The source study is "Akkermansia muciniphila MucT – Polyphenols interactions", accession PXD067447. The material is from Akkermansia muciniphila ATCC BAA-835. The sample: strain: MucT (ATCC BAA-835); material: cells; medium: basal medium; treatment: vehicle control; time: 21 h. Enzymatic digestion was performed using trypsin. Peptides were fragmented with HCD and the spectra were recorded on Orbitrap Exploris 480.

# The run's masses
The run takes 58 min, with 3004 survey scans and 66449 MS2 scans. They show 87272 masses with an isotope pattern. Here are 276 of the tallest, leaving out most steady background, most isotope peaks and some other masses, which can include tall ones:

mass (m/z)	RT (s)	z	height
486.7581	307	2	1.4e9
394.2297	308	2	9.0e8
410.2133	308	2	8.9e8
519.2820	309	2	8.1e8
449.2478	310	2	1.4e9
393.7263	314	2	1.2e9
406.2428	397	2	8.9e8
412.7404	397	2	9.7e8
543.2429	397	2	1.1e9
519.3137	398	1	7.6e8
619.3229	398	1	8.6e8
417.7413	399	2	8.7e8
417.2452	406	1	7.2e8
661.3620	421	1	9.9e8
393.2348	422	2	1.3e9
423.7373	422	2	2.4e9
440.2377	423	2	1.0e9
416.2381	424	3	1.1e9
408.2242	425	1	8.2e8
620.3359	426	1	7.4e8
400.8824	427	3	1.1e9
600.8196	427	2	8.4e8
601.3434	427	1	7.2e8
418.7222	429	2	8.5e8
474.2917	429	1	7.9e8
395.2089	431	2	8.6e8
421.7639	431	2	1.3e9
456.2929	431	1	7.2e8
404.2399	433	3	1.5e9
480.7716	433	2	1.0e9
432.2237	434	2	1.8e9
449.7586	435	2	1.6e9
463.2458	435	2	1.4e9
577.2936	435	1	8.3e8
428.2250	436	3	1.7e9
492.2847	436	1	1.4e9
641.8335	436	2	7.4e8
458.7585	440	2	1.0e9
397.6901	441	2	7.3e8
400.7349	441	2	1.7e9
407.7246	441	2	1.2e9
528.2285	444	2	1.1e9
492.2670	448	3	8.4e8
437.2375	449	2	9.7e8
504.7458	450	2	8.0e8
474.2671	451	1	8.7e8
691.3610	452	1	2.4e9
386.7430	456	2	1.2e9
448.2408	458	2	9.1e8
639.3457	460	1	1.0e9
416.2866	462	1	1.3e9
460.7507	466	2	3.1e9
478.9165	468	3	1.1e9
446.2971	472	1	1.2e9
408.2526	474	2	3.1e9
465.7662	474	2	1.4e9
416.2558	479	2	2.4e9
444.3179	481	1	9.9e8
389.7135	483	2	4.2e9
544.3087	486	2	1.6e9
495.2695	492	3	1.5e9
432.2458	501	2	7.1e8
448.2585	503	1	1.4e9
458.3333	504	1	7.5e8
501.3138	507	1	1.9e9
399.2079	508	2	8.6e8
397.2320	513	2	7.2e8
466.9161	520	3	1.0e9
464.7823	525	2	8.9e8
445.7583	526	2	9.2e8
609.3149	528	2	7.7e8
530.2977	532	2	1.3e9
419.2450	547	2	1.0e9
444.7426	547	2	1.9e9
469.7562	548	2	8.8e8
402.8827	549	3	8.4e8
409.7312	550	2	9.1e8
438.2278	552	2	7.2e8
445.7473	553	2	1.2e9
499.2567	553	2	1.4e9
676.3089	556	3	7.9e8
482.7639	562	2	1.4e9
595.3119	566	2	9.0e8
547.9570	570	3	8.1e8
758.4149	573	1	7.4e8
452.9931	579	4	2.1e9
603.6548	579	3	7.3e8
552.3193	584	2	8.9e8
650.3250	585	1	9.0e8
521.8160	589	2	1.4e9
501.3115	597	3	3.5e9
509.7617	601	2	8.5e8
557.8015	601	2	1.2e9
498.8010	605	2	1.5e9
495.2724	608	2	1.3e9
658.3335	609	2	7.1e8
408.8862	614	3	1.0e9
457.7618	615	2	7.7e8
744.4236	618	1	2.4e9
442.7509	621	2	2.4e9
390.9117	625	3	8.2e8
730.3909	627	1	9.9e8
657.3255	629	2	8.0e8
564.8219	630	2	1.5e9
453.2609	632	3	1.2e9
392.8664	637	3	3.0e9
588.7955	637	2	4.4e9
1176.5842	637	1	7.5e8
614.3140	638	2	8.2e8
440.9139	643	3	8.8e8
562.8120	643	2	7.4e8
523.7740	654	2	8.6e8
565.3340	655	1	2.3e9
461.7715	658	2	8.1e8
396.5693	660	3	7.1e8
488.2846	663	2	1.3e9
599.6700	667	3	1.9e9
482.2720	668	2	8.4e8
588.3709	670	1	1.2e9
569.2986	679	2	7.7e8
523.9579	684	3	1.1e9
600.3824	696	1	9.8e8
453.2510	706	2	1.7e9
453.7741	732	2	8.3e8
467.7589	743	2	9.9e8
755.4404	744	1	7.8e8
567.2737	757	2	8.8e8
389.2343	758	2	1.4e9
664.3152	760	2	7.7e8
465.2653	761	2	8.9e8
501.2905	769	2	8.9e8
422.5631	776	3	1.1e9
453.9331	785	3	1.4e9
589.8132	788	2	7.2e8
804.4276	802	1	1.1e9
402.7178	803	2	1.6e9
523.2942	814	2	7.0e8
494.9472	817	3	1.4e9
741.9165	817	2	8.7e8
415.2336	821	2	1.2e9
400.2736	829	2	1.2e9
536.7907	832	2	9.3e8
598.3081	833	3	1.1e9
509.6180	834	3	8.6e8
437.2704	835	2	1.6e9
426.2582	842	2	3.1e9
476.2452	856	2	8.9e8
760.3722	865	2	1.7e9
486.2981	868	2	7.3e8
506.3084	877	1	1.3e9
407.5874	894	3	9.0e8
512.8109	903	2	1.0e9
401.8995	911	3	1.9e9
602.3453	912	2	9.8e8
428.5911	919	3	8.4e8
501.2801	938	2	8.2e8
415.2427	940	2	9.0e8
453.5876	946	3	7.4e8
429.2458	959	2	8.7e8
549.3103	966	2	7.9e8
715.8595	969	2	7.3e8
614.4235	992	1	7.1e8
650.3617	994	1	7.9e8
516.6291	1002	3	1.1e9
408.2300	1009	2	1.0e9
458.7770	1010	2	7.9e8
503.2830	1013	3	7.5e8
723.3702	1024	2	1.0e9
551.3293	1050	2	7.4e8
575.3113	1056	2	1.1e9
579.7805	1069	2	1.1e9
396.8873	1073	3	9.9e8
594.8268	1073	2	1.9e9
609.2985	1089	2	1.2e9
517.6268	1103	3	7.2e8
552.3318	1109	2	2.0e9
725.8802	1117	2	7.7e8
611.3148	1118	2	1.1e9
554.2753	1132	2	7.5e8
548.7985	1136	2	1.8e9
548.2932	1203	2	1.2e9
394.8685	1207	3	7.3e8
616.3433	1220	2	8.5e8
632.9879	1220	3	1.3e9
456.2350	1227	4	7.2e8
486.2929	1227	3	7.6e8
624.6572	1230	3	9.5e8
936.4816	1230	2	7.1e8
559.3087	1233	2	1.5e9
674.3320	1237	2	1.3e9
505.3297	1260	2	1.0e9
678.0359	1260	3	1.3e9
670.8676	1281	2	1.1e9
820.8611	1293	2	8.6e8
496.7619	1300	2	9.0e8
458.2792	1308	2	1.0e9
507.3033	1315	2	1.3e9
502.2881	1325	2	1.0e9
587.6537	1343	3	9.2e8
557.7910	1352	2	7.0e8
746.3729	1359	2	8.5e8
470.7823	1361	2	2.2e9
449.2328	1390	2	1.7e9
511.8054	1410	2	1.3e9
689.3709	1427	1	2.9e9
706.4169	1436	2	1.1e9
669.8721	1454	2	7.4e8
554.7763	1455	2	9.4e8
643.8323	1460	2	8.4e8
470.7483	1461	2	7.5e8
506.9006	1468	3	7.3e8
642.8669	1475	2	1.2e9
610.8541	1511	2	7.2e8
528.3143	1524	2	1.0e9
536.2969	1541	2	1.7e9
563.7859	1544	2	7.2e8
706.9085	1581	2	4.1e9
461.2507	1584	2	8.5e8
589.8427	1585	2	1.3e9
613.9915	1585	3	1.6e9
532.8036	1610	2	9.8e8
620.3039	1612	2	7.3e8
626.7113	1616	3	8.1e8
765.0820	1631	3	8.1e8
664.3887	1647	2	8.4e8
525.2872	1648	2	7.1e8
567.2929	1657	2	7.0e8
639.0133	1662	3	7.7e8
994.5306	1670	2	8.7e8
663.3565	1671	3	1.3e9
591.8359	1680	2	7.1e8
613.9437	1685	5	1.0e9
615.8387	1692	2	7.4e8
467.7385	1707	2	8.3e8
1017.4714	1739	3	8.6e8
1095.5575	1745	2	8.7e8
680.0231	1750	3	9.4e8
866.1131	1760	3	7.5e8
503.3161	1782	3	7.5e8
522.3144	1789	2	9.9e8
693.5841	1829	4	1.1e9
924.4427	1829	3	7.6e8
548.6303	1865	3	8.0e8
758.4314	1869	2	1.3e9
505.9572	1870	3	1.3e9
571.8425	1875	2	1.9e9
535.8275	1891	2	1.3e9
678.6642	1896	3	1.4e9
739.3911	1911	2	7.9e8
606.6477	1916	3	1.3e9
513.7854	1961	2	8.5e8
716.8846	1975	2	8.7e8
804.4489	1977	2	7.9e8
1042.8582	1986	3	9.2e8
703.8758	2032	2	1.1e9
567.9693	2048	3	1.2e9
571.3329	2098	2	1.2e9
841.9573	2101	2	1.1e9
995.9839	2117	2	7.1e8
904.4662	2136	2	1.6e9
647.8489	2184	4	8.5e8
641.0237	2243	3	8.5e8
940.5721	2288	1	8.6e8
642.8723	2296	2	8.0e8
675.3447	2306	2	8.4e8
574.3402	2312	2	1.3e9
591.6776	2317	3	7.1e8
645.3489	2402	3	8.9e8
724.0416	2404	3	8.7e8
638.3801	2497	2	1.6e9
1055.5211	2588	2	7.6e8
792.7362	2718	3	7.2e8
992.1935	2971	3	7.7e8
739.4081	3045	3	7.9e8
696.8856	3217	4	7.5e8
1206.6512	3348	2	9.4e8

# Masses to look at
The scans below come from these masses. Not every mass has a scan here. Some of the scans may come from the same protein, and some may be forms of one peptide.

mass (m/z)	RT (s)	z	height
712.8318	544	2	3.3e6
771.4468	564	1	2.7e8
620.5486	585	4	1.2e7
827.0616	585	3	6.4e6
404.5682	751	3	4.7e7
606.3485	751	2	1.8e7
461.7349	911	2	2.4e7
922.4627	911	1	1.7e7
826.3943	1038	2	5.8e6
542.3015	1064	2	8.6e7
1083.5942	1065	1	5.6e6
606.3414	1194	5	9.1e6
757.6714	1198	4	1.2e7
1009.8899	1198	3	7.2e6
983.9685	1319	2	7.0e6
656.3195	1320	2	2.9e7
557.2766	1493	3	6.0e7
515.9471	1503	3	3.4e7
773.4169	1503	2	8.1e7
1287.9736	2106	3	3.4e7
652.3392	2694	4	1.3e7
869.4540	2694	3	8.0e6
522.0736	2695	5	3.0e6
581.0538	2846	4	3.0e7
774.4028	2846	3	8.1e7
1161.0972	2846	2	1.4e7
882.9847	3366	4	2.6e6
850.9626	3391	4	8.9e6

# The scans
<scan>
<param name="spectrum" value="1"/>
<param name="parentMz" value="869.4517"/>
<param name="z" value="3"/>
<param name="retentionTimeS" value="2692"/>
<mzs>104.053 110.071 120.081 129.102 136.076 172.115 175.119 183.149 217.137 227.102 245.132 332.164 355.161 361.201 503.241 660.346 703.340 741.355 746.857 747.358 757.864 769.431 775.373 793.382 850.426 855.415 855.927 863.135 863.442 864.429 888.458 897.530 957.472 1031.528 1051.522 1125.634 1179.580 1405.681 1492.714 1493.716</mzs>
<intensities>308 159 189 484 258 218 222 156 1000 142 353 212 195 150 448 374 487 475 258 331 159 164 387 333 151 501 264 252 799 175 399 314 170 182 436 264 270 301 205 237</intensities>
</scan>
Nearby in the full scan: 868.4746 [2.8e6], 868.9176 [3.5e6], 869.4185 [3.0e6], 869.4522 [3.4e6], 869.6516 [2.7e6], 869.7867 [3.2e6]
Possible peptides:
* ERYRDLGDFITDLDKAIANPAGR [60%]
Fragment assignments:
120.081,Imm-F
136.076,Imm-Y
175.119,y1
503.241,b8^2+
741.355,b12^2+
769.431,y8
855.415,b14^2+
863.442,p-H2O^3+
897.530,y9
1125.634,y11
1179.580,b21-NH3^2+

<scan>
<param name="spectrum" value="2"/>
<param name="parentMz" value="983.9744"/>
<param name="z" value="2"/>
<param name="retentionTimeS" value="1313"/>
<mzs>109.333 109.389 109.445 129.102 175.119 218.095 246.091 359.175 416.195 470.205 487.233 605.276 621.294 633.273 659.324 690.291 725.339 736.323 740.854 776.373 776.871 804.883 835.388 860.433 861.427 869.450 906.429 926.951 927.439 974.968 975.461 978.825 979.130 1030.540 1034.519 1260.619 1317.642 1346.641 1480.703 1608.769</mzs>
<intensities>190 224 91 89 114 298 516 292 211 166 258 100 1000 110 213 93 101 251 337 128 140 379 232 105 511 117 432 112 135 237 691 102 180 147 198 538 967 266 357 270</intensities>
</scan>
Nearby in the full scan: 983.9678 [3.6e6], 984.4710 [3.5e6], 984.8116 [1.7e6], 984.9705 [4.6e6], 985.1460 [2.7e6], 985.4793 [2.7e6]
Possible peptides:
* NMLGAYGPEKAVDGNTSSR [90%]
Fragment assignments:
175.119,y1
218.095,a2
246.091,b2
359.175,b3
416.195,b4
470.205,b5-NH3
487.233,b5
621.294,y6
633.273,b6-NH3
659.324,y13^2+
690.291,b7-NH3
736.323,y7
740.854,y14^2+
776.373,y15^2+
776.871,y15^2+ 13C
804.883,y16^2+
835.388,y8
861.427,y17^2+
906.429,y9
926.951,y18^2+
974.968,p-H2O^2+
975.461,p-NH3^2+
1034.519,y10
1260.619,y12
1317.642,y13
1346.641,b13
1480.703,y14
1608.769,y16

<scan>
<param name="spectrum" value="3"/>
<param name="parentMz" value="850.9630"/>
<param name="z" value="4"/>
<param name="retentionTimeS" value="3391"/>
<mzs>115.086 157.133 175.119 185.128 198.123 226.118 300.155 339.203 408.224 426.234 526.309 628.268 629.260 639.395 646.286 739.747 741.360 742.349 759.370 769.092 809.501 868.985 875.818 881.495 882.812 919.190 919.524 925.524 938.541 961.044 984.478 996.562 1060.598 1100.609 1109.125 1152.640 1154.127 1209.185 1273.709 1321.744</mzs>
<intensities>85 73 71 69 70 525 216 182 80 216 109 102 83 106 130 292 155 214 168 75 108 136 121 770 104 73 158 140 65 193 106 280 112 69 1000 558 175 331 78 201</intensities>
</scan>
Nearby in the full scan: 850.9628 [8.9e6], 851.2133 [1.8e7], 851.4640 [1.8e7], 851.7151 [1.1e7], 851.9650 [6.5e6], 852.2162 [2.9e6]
Possible peptides:
* LADMNTLPQISPQAALNLVRNMAEGLLTLHR [99%]
Fragment assignments:
157.133,a2
175.119,y1
185.128,b2
198.123,internal PQ-CO
226.118,internal PQ
300.155,b3
339.203,internal LPQ
426.234,internal NTLP
526.309,y4
629.260,b6-NH3
639.395,y5
646.286,b6
739.747,y20^3+
741.360,b7-H2O
742.349,b7-NH3
759.370,b7
809.501,y7
868.985,y15^2+
881.495,y24^3+
919.190,y25^3+
919.524,y25^3+ 13C
925.524,y16^2+
938.541,y8
961.044,y17^2+
984.478,b9
996.562,y18^2+
1060.598,y19^2+
1100.609,y20-NH3^2+
1109.125,y20^2+
1152.640,y21^2+
1209.185,y22^2+
1321.744,y24^2+

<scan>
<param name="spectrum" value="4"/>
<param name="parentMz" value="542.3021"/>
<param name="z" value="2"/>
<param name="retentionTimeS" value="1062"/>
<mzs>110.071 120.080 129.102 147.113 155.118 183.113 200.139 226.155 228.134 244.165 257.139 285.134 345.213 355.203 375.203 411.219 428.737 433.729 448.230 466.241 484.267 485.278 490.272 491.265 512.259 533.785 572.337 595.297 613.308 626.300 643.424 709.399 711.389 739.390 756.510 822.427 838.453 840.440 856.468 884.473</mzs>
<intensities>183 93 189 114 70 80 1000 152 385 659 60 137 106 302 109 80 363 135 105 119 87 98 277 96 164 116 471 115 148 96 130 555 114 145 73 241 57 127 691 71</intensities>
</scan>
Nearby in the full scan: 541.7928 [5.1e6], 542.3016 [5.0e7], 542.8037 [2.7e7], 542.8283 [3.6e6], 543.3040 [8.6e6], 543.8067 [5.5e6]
Possible peptides:
* NIFHGGITPK [99%]
Fragment assignments:
110.071,Imm-H
120.080,Imm-F
129.102,y1-H2O
147.113,y1
200.139,a2
226.155,y2-H2O
228.134,b2
244.165,y2
257.139,internal FH-CO
285.134,internal FH
345.213,y3
355.203,y7^2+
375.203,b3
428.737,y8^2+
484.267,a4
485.278,y9^2+
512.259,b4
533.785,p-NH3^2+
572.337,y6
626.300,b6
709.399,y7
711.389,a7
739.390,b7
822.427,b8-H2O
838.453,y8-H2O
840.440,b8
856.468,y8

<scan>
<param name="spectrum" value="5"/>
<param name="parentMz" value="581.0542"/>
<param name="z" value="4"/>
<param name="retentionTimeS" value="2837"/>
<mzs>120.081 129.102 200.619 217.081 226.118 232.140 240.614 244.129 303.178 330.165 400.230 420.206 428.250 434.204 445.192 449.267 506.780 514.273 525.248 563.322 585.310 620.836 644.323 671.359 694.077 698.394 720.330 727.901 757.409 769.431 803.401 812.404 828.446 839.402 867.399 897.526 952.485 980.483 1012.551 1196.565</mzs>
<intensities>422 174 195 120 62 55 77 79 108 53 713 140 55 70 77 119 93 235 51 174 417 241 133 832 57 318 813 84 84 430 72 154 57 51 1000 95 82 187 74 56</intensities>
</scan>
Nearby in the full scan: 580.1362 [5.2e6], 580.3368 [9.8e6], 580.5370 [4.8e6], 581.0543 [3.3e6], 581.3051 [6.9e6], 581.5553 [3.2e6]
Possible peptides:
* YRDLGDFITDLDKAIANPAGR [99%]
Fragment assignments:
120.081,Imm-F
200.619,y4^2+
217.081,internal TD
226.118,internal PAG
232.140,y2
244.129,internal DK
303.178,y3
330.165,internal ITD
400.230,y4
428.250,internal LDKA
434.204,b7^2+
445.192,internal TDLD
449.267,y9^2+
506.780,y10^2+
514.273,y5
563.322,y11^2+
585.310,y6
620.836,y12^2+
671.359,y13^2+
698.394,y7
720.330,b6
727.901,y14^2+
769.431,y8
803.401,b14-H2O^2+
812.404,b14^2+
839.402,a7
867.399,b7
897.526,y9
952.485,b17-H2O^2+
980.483,b8
1012.551,y10
1196.565,b10

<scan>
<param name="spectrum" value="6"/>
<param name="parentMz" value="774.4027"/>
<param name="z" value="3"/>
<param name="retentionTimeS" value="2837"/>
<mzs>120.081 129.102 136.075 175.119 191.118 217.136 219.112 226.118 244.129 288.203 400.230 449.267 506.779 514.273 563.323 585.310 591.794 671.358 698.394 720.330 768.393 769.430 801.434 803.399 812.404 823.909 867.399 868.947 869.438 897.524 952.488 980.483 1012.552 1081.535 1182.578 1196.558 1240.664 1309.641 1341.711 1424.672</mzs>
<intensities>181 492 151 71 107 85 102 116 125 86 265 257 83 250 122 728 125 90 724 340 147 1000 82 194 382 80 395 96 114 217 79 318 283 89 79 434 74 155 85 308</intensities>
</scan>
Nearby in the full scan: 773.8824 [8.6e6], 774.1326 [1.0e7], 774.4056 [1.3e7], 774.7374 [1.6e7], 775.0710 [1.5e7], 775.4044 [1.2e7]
Same neutral mass as scan 5, in a different charge state and at about the same time. Shared peaks include scan 5's y7, y8, y9, y9^2+, y10, y10^2+, y11^2+ and y13^2+.
Possible peptides:
* YRDLGDFITDLDKAIANPAGR [99%]
Fragment assignments:
120.081,Imm-F
136.075,Imm-Y
175.119,y1
226.118,internal PAG
244.129,internal DK
400.230,y4
449.267,y9^2+
506.779,y10^2+
514.273,y5
563.323,y11^2+
585.310,y6
671.358,y13^2+
698.394,y7
720.330,b6
768.393,p-H2O^3+
769.430,y8
801.434,y15^2+
803.399,b14-H2O^2+
812.404,b14^2+
867.399,b7
868.947,b15^2+
897.524,y9
952.488,b17-H2O^2+
980.483,b8
1012.552,y10
1081.535,b9
1196.558,b10
1240.664,y12
1309.641,b11
1341.711,y13
1424.672,b12

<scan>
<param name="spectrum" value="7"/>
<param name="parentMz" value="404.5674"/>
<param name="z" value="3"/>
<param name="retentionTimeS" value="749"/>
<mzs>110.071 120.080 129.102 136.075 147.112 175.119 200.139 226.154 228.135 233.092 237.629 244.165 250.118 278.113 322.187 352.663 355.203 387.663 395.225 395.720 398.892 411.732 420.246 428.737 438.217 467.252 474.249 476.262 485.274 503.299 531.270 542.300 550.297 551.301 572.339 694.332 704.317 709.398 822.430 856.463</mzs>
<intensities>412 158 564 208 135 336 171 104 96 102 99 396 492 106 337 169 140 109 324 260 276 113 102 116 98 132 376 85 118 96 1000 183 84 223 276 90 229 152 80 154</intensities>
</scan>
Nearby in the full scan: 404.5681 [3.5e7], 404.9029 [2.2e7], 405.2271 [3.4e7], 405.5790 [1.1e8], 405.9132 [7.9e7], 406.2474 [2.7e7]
Compared with scan 4, this peptide measures about 128.09 Da heavier. Recurring here: that scan's y1, y2, y6, y7, y7^2+, y8, y8^2+ and y9^2+. Shifted by that mass: scan 4's b3 to 503.299 (b4 here).
Possible peptides:
* KNIFHGGITPK [99%]
Fragment assignments:
110.071,Imm-H
120.080,Imm-F
129.102,y1-H2O
147.112,y1
226.154,y2-H2O
228.135,internal GGI
244.165,y2
355.203,y7^2+
398.892,p-NH3^3+
428.737,y8^2+
485.274,y9^2+
503.299,b4
542.300,y10^2+
572.339,y6
709.398,y7
856.463,y8

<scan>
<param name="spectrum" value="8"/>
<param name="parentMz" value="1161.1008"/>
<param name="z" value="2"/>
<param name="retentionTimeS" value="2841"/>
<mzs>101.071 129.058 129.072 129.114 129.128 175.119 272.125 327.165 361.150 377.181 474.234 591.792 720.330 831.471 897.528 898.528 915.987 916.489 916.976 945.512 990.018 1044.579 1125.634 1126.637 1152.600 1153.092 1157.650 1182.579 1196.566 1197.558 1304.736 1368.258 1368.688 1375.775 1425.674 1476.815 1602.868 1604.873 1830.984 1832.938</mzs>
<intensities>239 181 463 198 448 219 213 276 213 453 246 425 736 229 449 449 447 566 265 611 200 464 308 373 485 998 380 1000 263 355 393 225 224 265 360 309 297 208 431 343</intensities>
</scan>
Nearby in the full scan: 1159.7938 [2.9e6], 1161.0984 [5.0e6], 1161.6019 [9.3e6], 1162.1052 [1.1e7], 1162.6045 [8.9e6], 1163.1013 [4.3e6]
The same neutral mass as scan 5, in a different charge state and at about the same time. Recurring here: scan 5's b6, b10 and y9.
Possible peptides:
* YRDLGDFITDLDKAIANPAGR [60%]
Fragment assignments:
129.114,Imm-R
175.119,y1
720.330,b6
897.528,y9
898.528,y9 13C
1125.634,y11
1126.637,y11 13C
1152.600,p-NH3^2+
1153.092,p-NH3^2+ 13C
1196.566,b10
Apparently also in the isolation window: SGISFPEGATAFLVNGNSSLVVR (2+, m/z 1161.61): y8 831.471, y9 945.512, y10 1044.579, y12 1304.736, y13 1375.775, y14 1476.815, y16 1604.873, y18 1830.984

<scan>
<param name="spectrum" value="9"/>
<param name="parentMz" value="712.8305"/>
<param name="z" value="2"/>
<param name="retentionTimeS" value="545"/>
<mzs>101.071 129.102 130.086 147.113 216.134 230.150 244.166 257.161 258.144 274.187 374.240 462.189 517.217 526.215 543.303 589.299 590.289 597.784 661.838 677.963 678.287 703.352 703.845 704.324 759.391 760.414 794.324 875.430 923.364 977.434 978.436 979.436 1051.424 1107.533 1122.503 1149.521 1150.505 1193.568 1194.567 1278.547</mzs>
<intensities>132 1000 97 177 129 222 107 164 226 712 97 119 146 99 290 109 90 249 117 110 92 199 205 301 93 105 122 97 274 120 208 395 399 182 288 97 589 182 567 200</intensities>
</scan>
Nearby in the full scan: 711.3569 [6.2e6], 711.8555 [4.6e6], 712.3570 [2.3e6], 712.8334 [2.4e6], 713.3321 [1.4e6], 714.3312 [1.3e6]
Possible peptides:
* MRNDYNEQVQK [99%]
Fragment assignments:
101.071,Imm-Q
129.102,y1-H2O
130.086,y1-NH3
147.113,y1
257.161,y2-H2O
258.144,y2-NH3
374.240,y3
462.189,b7^2+
517.217,b4
526.215,b8^2+
704.324,p-NH3^2+
794.324,b6
923.364,b7
1051.424,b8
1122.503,a9
1150.505,b9
1278.547,b10

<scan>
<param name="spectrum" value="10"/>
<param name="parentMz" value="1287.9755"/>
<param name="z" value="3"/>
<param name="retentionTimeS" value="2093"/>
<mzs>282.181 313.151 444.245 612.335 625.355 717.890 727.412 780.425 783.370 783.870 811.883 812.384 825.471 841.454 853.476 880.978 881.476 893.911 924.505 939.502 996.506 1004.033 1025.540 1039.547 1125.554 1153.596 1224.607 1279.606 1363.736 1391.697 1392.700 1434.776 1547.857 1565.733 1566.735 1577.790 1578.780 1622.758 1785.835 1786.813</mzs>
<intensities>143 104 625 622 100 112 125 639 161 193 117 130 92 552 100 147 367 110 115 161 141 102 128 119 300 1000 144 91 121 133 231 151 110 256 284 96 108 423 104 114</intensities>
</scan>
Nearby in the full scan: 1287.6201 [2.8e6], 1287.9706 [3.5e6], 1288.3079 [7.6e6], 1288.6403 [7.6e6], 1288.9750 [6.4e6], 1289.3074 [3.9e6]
Possible peptides:
* ALRVESANPSQPLALTEVEAYGPEDVEDTPAPAPAEK [90%]
Fragment assignments:
282.181,internal PLA
313.151,internal PSQ
444.245,y4
612.335,y6
625.355,internal PLALTE
717.890,b14^2+
727.412,b7
780.425,y8
783.370,y15^2+
783.870,y15^2+ 13C
811.883,y16^2+
812.384,y16^2+ 13C
841.454,b8
881.476,y9
996.506,y10
1025.540,b10
1125.554,y11
1153.596,b11
1224.607,y12
1363.736,b13
1434.776,b14
1547.857,b15
1565.733,y15
1566.735,y15 13C
1622.758,y16
1785.835,y17

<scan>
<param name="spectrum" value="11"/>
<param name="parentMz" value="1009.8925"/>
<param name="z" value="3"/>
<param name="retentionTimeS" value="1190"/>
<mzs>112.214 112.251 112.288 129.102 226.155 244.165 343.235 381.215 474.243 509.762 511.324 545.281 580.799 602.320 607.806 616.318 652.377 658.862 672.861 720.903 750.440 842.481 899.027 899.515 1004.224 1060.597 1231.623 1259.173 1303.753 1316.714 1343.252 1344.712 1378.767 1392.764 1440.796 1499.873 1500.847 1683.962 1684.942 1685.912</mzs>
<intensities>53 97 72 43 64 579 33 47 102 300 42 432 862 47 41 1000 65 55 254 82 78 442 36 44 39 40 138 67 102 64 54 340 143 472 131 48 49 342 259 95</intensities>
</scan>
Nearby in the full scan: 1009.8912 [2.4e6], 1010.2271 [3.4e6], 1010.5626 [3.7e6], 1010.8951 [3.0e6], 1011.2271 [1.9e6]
Possible peptides:
* RHAPATAQNAAAAIPSPVPATRPAQAPAVPK [90%]
Fragment assignments:
129.102,y1-H2O
226.155,y2-H2O
244.165,y2
343.235,y3
381.215,internal PSPV
474.243,b9^2+
509.762,b10^2+
511.324,y5
545.281,b11^2+
580.799,b12^2+
607.806,b13-NH3^2+
616.318,b13^2+
652.377,y13^2+
672.861,b14^2+
750.440,y15^2+
842.481,y17^2+
899.027,y18^2+
1004.224,p-NH3^3+
1231.623,b13
1259.173,b26^2+
1303.753,y13
1316.714,a14
1344.712,b14
1392.764,b29^2+
1499.873,y15
1683.962,y17

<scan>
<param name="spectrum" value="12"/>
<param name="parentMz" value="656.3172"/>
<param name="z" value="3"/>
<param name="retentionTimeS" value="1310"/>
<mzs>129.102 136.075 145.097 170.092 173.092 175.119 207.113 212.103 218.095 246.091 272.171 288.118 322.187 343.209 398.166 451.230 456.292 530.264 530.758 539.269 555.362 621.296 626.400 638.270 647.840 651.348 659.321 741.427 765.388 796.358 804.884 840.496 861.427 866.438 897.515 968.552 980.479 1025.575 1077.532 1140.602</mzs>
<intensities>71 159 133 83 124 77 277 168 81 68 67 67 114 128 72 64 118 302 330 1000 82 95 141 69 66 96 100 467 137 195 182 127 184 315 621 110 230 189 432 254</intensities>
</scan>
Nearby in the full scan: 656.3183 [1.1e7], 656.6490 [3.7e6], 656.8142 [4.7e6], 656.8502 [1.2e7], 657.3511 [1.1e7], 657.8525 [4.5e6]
Same neutral mass as scan 2, in a different charge state and at about the same time. Recurring here: that scan's b2, y1, y6, y13^2+, y16^2+ and y17^2+.
Possible peptides:
* NMLGAYGPEKAVDGNTSSR [90%]
Fragment assignments:
136.075,Imm-Y
175.119,y1
218.095,a2
246.091,b2
621.296,y6
659.321,y13^2+
804.884,y16^2+
861.427,y17^2+
Apparently also in the isolation window: TADGAGVDAVIAPR (2+, m/z 656.85): b2 173.092, y2 272.171, b3 288.118, y3 343.209, y4 456.292, y5 555.362, y6 626.400, y7 741.427, y8 840.496, y9 897.515, y10 968.552, y11 1025.575, y12 1140.602

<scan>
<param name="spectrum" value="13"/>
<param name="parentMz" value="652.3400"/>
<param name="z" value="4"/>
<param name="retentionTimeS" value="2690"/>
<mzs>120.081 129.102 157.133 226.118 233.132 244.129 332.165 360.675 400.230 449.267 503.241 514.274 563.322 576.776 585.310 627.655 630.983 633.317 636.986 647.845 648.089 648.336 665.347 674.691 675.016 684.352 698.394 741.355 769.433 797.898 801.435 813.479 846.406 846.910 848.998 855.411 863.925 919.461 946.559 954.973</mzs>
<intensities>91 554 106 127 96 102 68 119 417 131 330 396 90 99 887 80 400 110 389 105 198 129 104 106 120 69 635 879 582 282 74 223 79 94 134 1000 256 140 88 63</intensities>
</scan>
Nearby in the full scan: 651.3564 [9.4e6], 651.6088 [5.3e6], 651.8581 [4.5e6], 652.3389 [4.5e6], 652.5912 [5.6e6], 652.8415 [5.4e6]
Relative to scan 5, the neutral mass is about 285.14 Da heavier. The peaks in common include scan 5's y4, y5, y6, y7, y8, y9^2+ and y11^2+. Shifted by that mass, divided by the ion's charge: that scan's b7^2+ to 576.776 (b9^2+ here), b14^2+ to 954.973 (b16^2+ here).
Possible peptides:
* ERYRDLGDFITDLDKAIANPAGR [99%]
Fragment assignments:
120.081,Imm-F
226.118,internal PAG
244.129,internal DK
360.675,b5^2+
400.230,y4
449.267,y9^2+
503.241,b8^2+
514.274,y5
563.322,y11^2+
576.776,b9^2+
585.310,y6
633.317,b10^2+
636.986,b16^3+
698.394,y7
741.355,b12^2+
769.433,y8
797.898,b13^2+
801.435,y15^2+
846.406,b14-H2O^2+
846.910,b14-H2O^2+ 13C
855.411,b14^2+
919.461,b15^2+
954.973,b16^2+

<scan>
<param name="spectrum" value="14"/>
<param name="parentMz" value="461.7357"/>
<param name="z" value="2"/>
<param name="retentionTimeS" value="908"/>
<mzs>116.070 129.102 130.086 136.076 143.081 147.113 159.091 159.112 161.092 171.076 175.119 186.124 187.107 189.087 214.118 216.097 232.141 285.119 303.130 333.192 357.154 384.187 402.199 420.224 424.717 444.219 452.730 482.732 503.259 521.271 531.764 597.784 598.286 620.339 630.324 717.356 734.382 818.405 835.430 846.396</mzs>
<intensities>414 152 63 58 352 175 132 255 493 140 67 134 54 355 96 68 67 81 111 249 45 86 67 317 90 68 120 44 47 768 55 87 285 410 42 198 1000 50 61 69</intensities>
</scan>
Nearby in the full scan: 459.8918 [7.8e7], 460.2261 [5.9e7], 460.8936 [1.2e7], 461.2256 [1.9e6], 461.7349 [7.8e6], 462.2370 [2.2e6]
Possible peptides:
* STNVTSWK [99%]
Fragment assignments:
129.102,y1-H2O
130.086,y1-NH3
147.113,y1
159.091,Imm-W
161.092,a2
171.076,b2-H2O
186.124,internal NV-CO
189.087,b2
214.118,internal NV
216.097,internal TN
285.119,b3-H2O
303.130,b3
333.192,y2
384.187,b4-H2O
402.199,b4
420.224,y3
452.730,p-H2O^2+
503.259,y4-H2O
521.271,y4
620.339,y5
717.356,y6-NH3
734.382,y6
818.405,y7-NH3
835.430,y7

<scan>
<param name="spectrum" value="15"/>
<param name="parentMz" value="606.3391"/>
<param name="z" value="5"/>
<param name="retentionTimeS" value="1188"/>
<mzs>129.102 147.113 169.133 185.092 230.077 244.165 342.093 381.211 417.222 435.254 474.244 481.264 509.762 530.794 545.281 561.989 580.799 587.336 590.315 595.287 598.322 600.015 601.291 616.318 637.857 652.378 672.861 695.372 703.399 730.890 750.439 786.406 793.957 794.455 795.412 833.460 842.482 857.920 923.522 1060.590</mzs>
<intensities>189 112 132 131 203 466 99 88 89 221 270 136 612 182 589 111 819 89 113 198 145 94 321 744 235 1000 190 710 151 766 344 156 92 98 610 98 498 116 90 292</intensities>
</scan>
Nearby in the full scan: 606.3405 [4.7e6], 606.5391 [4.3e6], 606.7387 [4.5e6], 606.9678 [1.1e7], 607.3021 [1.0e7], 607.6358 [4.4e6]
The same neutral mass as scan 11, at another charge and at about the same time. Shared peaks include that scan's b11^2+, b12^2+, b13^2+, b14^2+, y2, y13^2+, y15^2+ and y17^2+.
Possible peptides:
* RHAPATAQNAAAAIPSPVPATRPAQAPAVPK [90%]
Fragment assignments:
129.102,y1-H2O
147.113,y1
185.092,internal PS
244.165,y2
381.211,internal PSPV
417.222,b8^2+
435.254,y13^3+
474.244,b9^2+
481.264,b15^3+
509.762,b10^2+
545.281,b11^2+
561.989,y17^3+
580.799,b12^2+
616.318,b13^2+
652.378,y13^2+
672.861,b14^2+
750.439,y15^2+
793.957,y16^2+
794.455,y16^2+ 13C
842.482,y17^2+

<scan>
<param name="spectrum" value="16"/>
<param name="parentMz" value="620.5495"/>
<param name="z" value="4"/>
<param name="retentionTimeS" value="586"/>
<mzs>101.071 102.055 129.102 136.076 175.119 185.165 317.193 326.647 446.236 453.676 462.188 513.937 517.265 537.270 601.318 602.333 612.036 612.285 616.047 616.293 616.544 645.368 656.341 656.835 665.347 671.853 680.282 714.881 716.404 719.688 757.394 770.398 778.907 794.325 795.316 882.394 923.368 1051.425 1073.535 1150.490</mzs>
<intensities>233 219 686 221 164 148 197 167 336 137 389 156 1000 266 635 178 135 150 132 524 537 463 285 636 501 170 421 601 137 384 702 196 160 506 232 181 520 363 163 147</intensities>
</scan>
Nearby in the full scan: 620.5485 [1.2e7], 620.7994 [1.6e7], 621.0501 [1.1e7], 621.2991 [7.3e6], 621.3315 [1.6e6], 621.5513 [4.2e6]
Compared with scan 9, this peptide measures about 1054.52 Da heavier. Recurring here: that scan's b6, b7, b7^2+, b8 and b9.
Possible peptides:
* MRNDYNEQVQKENNAKAEAAR [99%]
Fragment assignments:
101.071,Imm-Q
102.055,Imm-E
136.076,Imm-Y
175.119,y1
317.193,y3
446.236,y4
453.676,b7-NH3^2+
462.188,b7^2+
537.270,y10^2+
601.318,y11^2+
616.047,p-H2O^4+
616.293,p-NH3^4+
616.544,p-NH3^4+ 13C
645.368,y6
656.341,y12-H2O^2+
656.835,y12-NH3^2+
665.347,y12^2+
680.282,b5
714.881,y13^2+
716.404,y7
770.398,y14-NH3^2+
778.907,y14^2+
794.325,b6
882.394,b14^2+
923.368,b7
1051.425,b8
1073.535,y10
1150.490,b9

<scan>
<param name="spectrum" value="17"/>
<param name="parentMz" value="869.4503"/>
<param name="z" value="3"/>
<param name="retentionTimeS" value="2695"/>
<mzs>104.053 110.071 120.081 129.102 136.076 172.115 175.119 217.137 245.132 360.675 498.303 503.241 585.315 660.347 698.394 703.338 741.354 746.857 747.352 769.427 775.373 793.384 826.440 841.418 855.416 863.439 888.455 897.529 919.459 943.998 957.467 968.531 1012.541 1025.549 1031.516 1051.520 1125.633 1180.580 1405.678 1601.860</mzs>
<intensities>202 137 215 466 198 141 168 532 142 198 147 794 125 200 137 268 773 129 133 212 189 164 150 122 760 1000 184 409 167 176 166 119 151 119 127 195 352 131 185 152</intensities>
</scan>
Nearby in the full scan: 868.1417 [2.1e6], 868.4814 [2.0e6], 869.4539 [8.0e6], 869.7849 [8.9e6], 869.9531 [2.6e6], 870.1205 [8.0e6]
The same neutral mass as scan 13, at another charge and at about the same time. The peaks in common include that scan's b5^2+, b8^2+, b12^2+, b14^2+, b15^2+, y6, y7 and y8.
Possible peptides:
* ERYRDLGDFITDLDKAIANPAGR [90%]
Fragment assignments:
120.081,Imm-F
136.076,Imm-Y
175.119,y1
360.675,b5^2+
503.241,b8^2+
585.315,y6
698.394,y7
741.354,b12^2+
769.427,y8
826.440,y22^3+
855.416,b14^2+
863.439,p-H2O^3+
897.529,y9
919.459,b15^2+
943.998,y18^2+
1012.541,y10
1125.633,y11
1601.860,y15

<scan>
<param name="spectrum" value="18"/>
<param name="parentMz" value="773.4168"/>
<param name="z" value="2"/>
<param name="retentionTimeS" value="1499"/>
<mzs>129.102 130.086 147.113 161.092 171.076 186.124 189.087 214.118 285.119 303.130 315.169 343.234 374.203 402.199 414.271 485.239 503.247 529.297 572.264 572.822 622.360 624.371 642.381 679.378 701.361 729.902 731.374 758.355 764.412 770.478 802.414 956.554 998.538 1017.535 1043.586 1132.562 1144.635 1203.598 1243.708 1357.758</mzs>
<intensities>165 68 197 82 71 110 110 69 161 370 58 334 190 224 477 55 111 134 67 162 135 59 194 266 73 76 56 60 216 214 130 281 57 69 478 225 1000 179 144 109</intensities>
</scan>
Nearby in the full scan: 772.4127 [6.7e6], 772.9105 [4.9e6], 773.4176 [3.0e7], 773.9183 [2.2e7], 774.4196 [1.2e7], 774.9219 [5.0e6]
Compared with scan 14, this peptide measures about 623.36 Da heavier. The peaks in common include that scan's b2, b3, b4 and y1. Shifted by that mass: that scan's y2 to 956.554 (y8 here), y3 to 1043.586 (y9 here), y4 to 1144.635 (y10 here), y5 to 1243.708 (y11 here), y6 to 1357.758 (y12 here).
Possible peptides:
* STNVTSWKLDAPVK [99%]
Fragment assignments:
129.102,y1-H2O
130.086,y1-NH3
147.113,y1
161.092,a2
171.076,b2-H2O
186.124,internal NV-CO
189.087,b2
214.118,internal NV
285.119,b3-H2O
303.130,b3
343.234,y3
374.203,a4
402.199,b4
414.271,y4
485.239,b5-H2O
503.247,b5
529.297,y5
572.264,b6-H2O
572.822,y10^2+
622.360,y11^2+
624.371,y6-H2O
642.381,y6
679.378,y12^2+
729.902,y13^2+
764.412,p-H2O^2+
770.478,y7
956.554,y8
1017.535,b9
1043.586,y9
1132.562,b10
1144.635,y10
1203.598,b11
1243.708,y11
1357.758,y12

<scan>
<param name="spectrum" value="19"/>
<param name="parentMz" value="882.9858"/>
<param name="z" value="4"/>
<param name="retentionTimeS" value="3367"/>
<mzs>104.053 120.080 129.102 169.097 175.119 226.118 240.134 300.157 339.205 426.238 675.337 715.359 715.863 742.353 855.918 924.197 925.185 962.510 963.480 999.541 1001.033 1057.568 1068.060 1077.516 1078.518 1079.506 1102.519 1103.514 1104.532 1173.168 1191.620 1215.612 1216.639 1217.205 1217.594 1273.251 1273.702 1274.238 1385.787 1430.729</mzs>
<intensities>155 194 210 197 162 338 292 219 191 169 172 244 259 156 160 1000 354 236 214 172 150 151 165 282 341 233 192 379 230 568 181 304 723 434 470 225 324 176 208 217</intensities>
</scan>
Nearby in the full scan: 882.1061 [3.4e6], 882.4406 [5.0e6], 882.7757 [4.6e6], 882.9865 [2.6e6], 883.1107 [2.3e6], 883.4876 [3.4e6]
Compared with scan 3, this peptide measures about 128.09 Da heavier. Shared peaks include that scan's b3. Moved by the same mass, divided by the ion's charge: scan 3's y20^2+ to 1173.168 (y21^2+ here), y24^2+ to 1385.787 (y25^2+ here), y24^3+ to 924.197 (y25^3+ here).
Possible peptides:
* LADMNTLPQISPQAALNLVRNMAEGLLTLHRK [60%]
Fragment assignments:
104.053,Imm-M
129.102,y1-H2O
300.157,b3
339.205,internal LPQ
426.238,internal NTLP
742.353,b7-NH3
924.197,y25^3+
1173.168,y21^2+
1385.787,y25^2+

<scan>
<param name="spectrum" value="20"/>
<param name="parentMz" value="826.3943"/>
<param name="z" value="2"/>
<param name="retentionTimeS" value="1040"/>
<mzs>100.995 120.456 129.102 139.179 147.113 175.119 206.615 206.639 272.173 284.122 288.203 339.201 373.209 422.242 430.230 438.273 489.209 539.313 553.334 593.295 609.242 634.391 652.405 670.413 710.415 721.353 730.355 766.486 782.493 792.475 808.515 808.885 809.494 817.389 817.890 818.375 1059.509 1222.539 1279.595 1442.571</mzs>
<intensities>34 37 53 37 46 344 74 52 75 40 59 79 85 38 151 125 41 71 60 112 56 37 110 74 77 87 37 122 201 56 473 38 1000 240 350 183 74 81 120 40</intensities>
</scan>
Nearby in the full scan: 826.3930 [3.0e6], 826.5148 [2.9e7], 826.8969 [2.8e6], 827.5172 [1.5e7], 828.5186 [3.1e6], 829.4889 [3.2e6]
Possible peptides:
* QSSNRNMLGAYGPEK [90%]
Fragment assignments:
129.102,y1-H2O
147.113,y1
284.122,internal GPE
373.209,y3
430.230,y4
593.295,y5
721.353,y7
817.389,p-H2O^2+
817.890,p-NH3^2+
1059.509,b10
1279.595,b12

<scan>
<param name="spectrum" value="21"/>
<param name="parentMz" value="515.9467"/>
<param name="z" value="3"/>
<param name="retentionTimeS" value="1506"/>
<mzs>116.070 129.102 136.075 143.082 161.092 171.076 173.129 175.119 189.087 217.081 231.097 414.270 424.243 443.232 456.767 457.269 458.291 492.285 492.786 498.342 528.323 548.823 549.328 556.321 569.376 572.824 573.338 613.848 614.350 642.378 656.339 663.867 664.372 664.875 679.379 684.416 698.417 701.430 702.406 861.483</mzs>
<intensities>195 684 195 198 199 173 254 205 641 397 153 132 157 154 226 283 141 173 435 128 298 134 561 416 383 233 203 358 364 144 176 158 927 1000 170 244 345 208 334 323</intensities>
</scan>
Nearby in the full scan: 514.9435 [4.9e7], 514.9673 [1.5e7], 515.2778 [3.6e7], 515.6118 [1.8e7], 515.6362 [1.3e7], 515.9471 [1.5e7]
The same neutral mass as scan 18, at another charge and at about the same time. Recurring here: that scan's b2, y4, y6, y10^2+ and y12^2+.
Possible peptides:
* STNVTSWKLDAPVK [90%]
Fragment assignments:
129.102,y1-H2O
161.092,a2
171.076,b2-H2O
189.087,b2
414.270,y4
572.824,y10^2+
613.848,y11-NH3^2+
614.350,y11-NH3^2+ 13C
642.378,y6
679.379,y12^2+

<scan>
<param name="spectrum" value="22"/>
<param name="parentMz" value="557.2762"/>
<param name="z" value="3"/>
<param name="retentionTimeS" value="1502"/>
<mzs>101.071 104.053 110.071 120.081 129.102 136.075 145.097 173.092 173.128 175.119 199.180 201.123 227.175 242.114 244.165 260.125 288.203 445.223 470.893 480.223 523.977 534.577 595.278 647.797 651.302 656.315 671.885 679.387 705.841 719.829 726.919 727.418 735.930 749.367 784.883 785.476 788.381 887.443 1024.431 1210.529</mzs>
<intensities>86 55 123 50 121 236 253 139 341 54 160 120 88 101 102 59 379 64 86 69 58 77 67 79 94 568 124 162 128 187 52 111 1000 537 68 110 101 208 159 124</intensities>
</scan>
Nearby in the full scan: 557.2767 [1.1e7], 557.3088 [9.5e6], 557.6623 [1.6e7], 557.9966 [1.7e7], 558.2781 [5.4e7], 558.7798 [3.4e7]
Possible peptides:
* TAWFGIDFGRETNR [90%]
Fragment assignments:
120.081,Imm-F
145.097,a2
173.092,b2
175.119,y1
656.315,y11^2+
749.367,y12^2+
784.883,y13^2+

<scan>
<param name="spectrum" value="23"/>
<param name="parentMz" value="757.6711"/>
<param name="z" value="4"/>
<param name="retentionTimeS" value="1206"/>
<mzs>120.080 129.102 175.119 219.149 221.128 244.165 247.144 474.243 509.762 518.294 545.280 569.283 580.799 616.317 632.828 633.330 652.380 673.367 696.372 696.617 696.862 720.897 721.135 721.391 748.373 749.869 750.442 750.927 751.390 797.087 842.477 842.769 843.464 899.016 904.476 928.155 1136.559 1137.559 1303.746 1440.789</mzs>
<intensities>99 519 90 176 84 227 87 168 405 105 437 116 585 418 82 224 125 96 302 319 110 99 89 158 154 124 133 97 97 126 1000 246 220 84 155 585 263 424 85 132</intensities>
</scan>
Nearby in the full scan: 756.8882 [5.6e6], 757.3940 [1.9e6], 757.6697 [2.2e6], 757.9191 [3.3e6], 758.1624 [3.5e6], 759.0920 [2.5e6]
The same neutral mass as scan 11, at another charge and at about the same time. Shared peaks include that scan's b12^2+, b13^2+, y2, y13, y13^2+, y15^2+, y17^2+ and y18^2+.
Possible peptides:
* RHAPATAQNAAAAIPSPVPATRPAQAPAVPK [90%]
Fragment assignments:
129.102,y1-H2O
244.165,y2
474.243,b9^2+
509.762,b10^2+
545.280,b11^2+
580.799,b12^2+
616.317,b13^2+
652.380,y13^2+
721.391,b15^2+
750.442,y15^2+
842.477,y17^2+
899.016,y18^2+
1303.746,y13

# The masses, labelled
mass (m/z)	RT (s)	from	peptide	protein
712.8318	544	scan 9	MRNDYNEQVQK	Serine/threonine protein kinase (B2UM91)
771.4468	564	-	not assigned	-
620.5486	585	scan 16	MRNDYNEQVQKENNAKAEAAR	Serine/threonine protein kinase (B2UM91)
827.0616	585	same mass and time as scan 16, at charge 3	MRNDYNEQVQKENNAKAEAAR	Serine/threonine protein kinase (B2UM91)
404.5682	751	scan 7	KNIFHGGITPK	Serine/threonine protein kinase (B2UM91)
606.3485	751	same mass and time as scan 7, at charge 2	KNIFHGGITPK	Serine/threonine protein kinase (B2UM91)
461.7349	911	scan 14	STNVTSWK	Serine/threonine protein kinase (B2UM91)
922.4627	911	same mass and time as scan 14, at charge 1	STNVTSWK	Serine/threonine protein kinase (B2UM91)
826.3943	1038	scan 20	QSSNRNMLGAYGPEK	Serine/threonine protein kinase (B2UM91)
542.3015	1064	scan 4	NIFHGGITPK	Serine/threonine protein kinase (B2UM91)
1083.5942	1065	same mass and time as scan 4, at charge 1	NIFHGGITPK	Serine/threonine protein kinase (B2UM91)
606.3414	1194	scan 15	RHAPATAQNAAAAIPSPVPATRPAQAPAVPK	Serine/threonine protein kinase (B2UM91)
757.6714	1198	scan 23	RHAPATAQNAAAAIPSPVPATRPAQAPAVPK	Serine/threonine protein kinase (B2UM91)
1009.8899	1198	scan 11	RHAPATAQNAAAAIPSPVPATRPAQAPAVPK	Serine/threonine protein kinase (B2UM91)
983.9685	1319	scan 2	NMLGAYGPEKAVDGNTSSR	Serine/threonine protein kinase (B2UM91)
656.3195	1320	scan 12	NMLGAYGPEKAVDGNTSSR	Serine/threonine protein kinase (B2UM91)
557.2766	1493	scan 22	TAWFGIDFGRETNR	Serine/threonine protein kinase (B2UM91)
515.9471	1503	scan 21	STNVTSWKLDAPVK	Serine/threonine protein kinase (B2UM91)
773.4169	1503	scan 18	STNVTSWKLDAPVK	Serine/threonine protein kinase (B2UM91)
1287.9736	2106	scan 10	ALRVESANPSQPLALTEVEAYGPEDVEDTPAPAPAEK	Serine/threonine protein kinase (B2UM91)
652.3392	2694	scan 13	ERYRDLGDFITDLDKAIANPAGR	Serine/threonine protein kinase (B2UM91)
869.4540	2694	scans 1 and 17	ERYRDLGDFITDLDKAIANPAGR	Serine/threonine protein kinase (B2UM91)
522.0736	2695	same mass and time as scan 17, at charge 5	ERYRDLGDFITDLDKAIANPAGR	Serine/threonine protein kinase (B2UM91)
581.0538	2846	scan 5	YRDLGDFITDLDKAIANPAGR	Serine/threonine protein kinase (B2UM91)
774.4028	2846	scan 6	YRDLGDFITDLDKAIANPAGR	Serine/threonine protein kinase (B2UM91)
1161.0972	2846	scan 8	YRDLGDFITDLDKAIANPAGR (uncertain)	Serine/threonine protein kinase (B2UM91), if the peptide is right
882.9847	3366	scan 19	LADMNTLPQISPQAALNLVRNMAEGLLTLHRK (uncertain)	Serine/threonine protein kinase (B2UM91), if the peptide is right
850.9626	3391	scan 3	LADMNTLPQISPQAALNLVRNMAEGLLTLHR	Serine/threonine protein kinase (B2UM91)

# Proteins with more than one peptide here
- Scans 2, 3, 4, 5, 6, 7, 9, 10, 11, 12, 13, 14, 15, 16, 17, 18, 20, 21, 22 and 23: 14 peptides of Serine/threonine protein kinase (Amuc_0196, B2UM91). These scans cover residues 104-145, 242-264, 318-338, 346-376, 396-419, 435-448, 495-508 and 511-547 of its 547 residues. Scans 1, 8 and 19 may belong here too.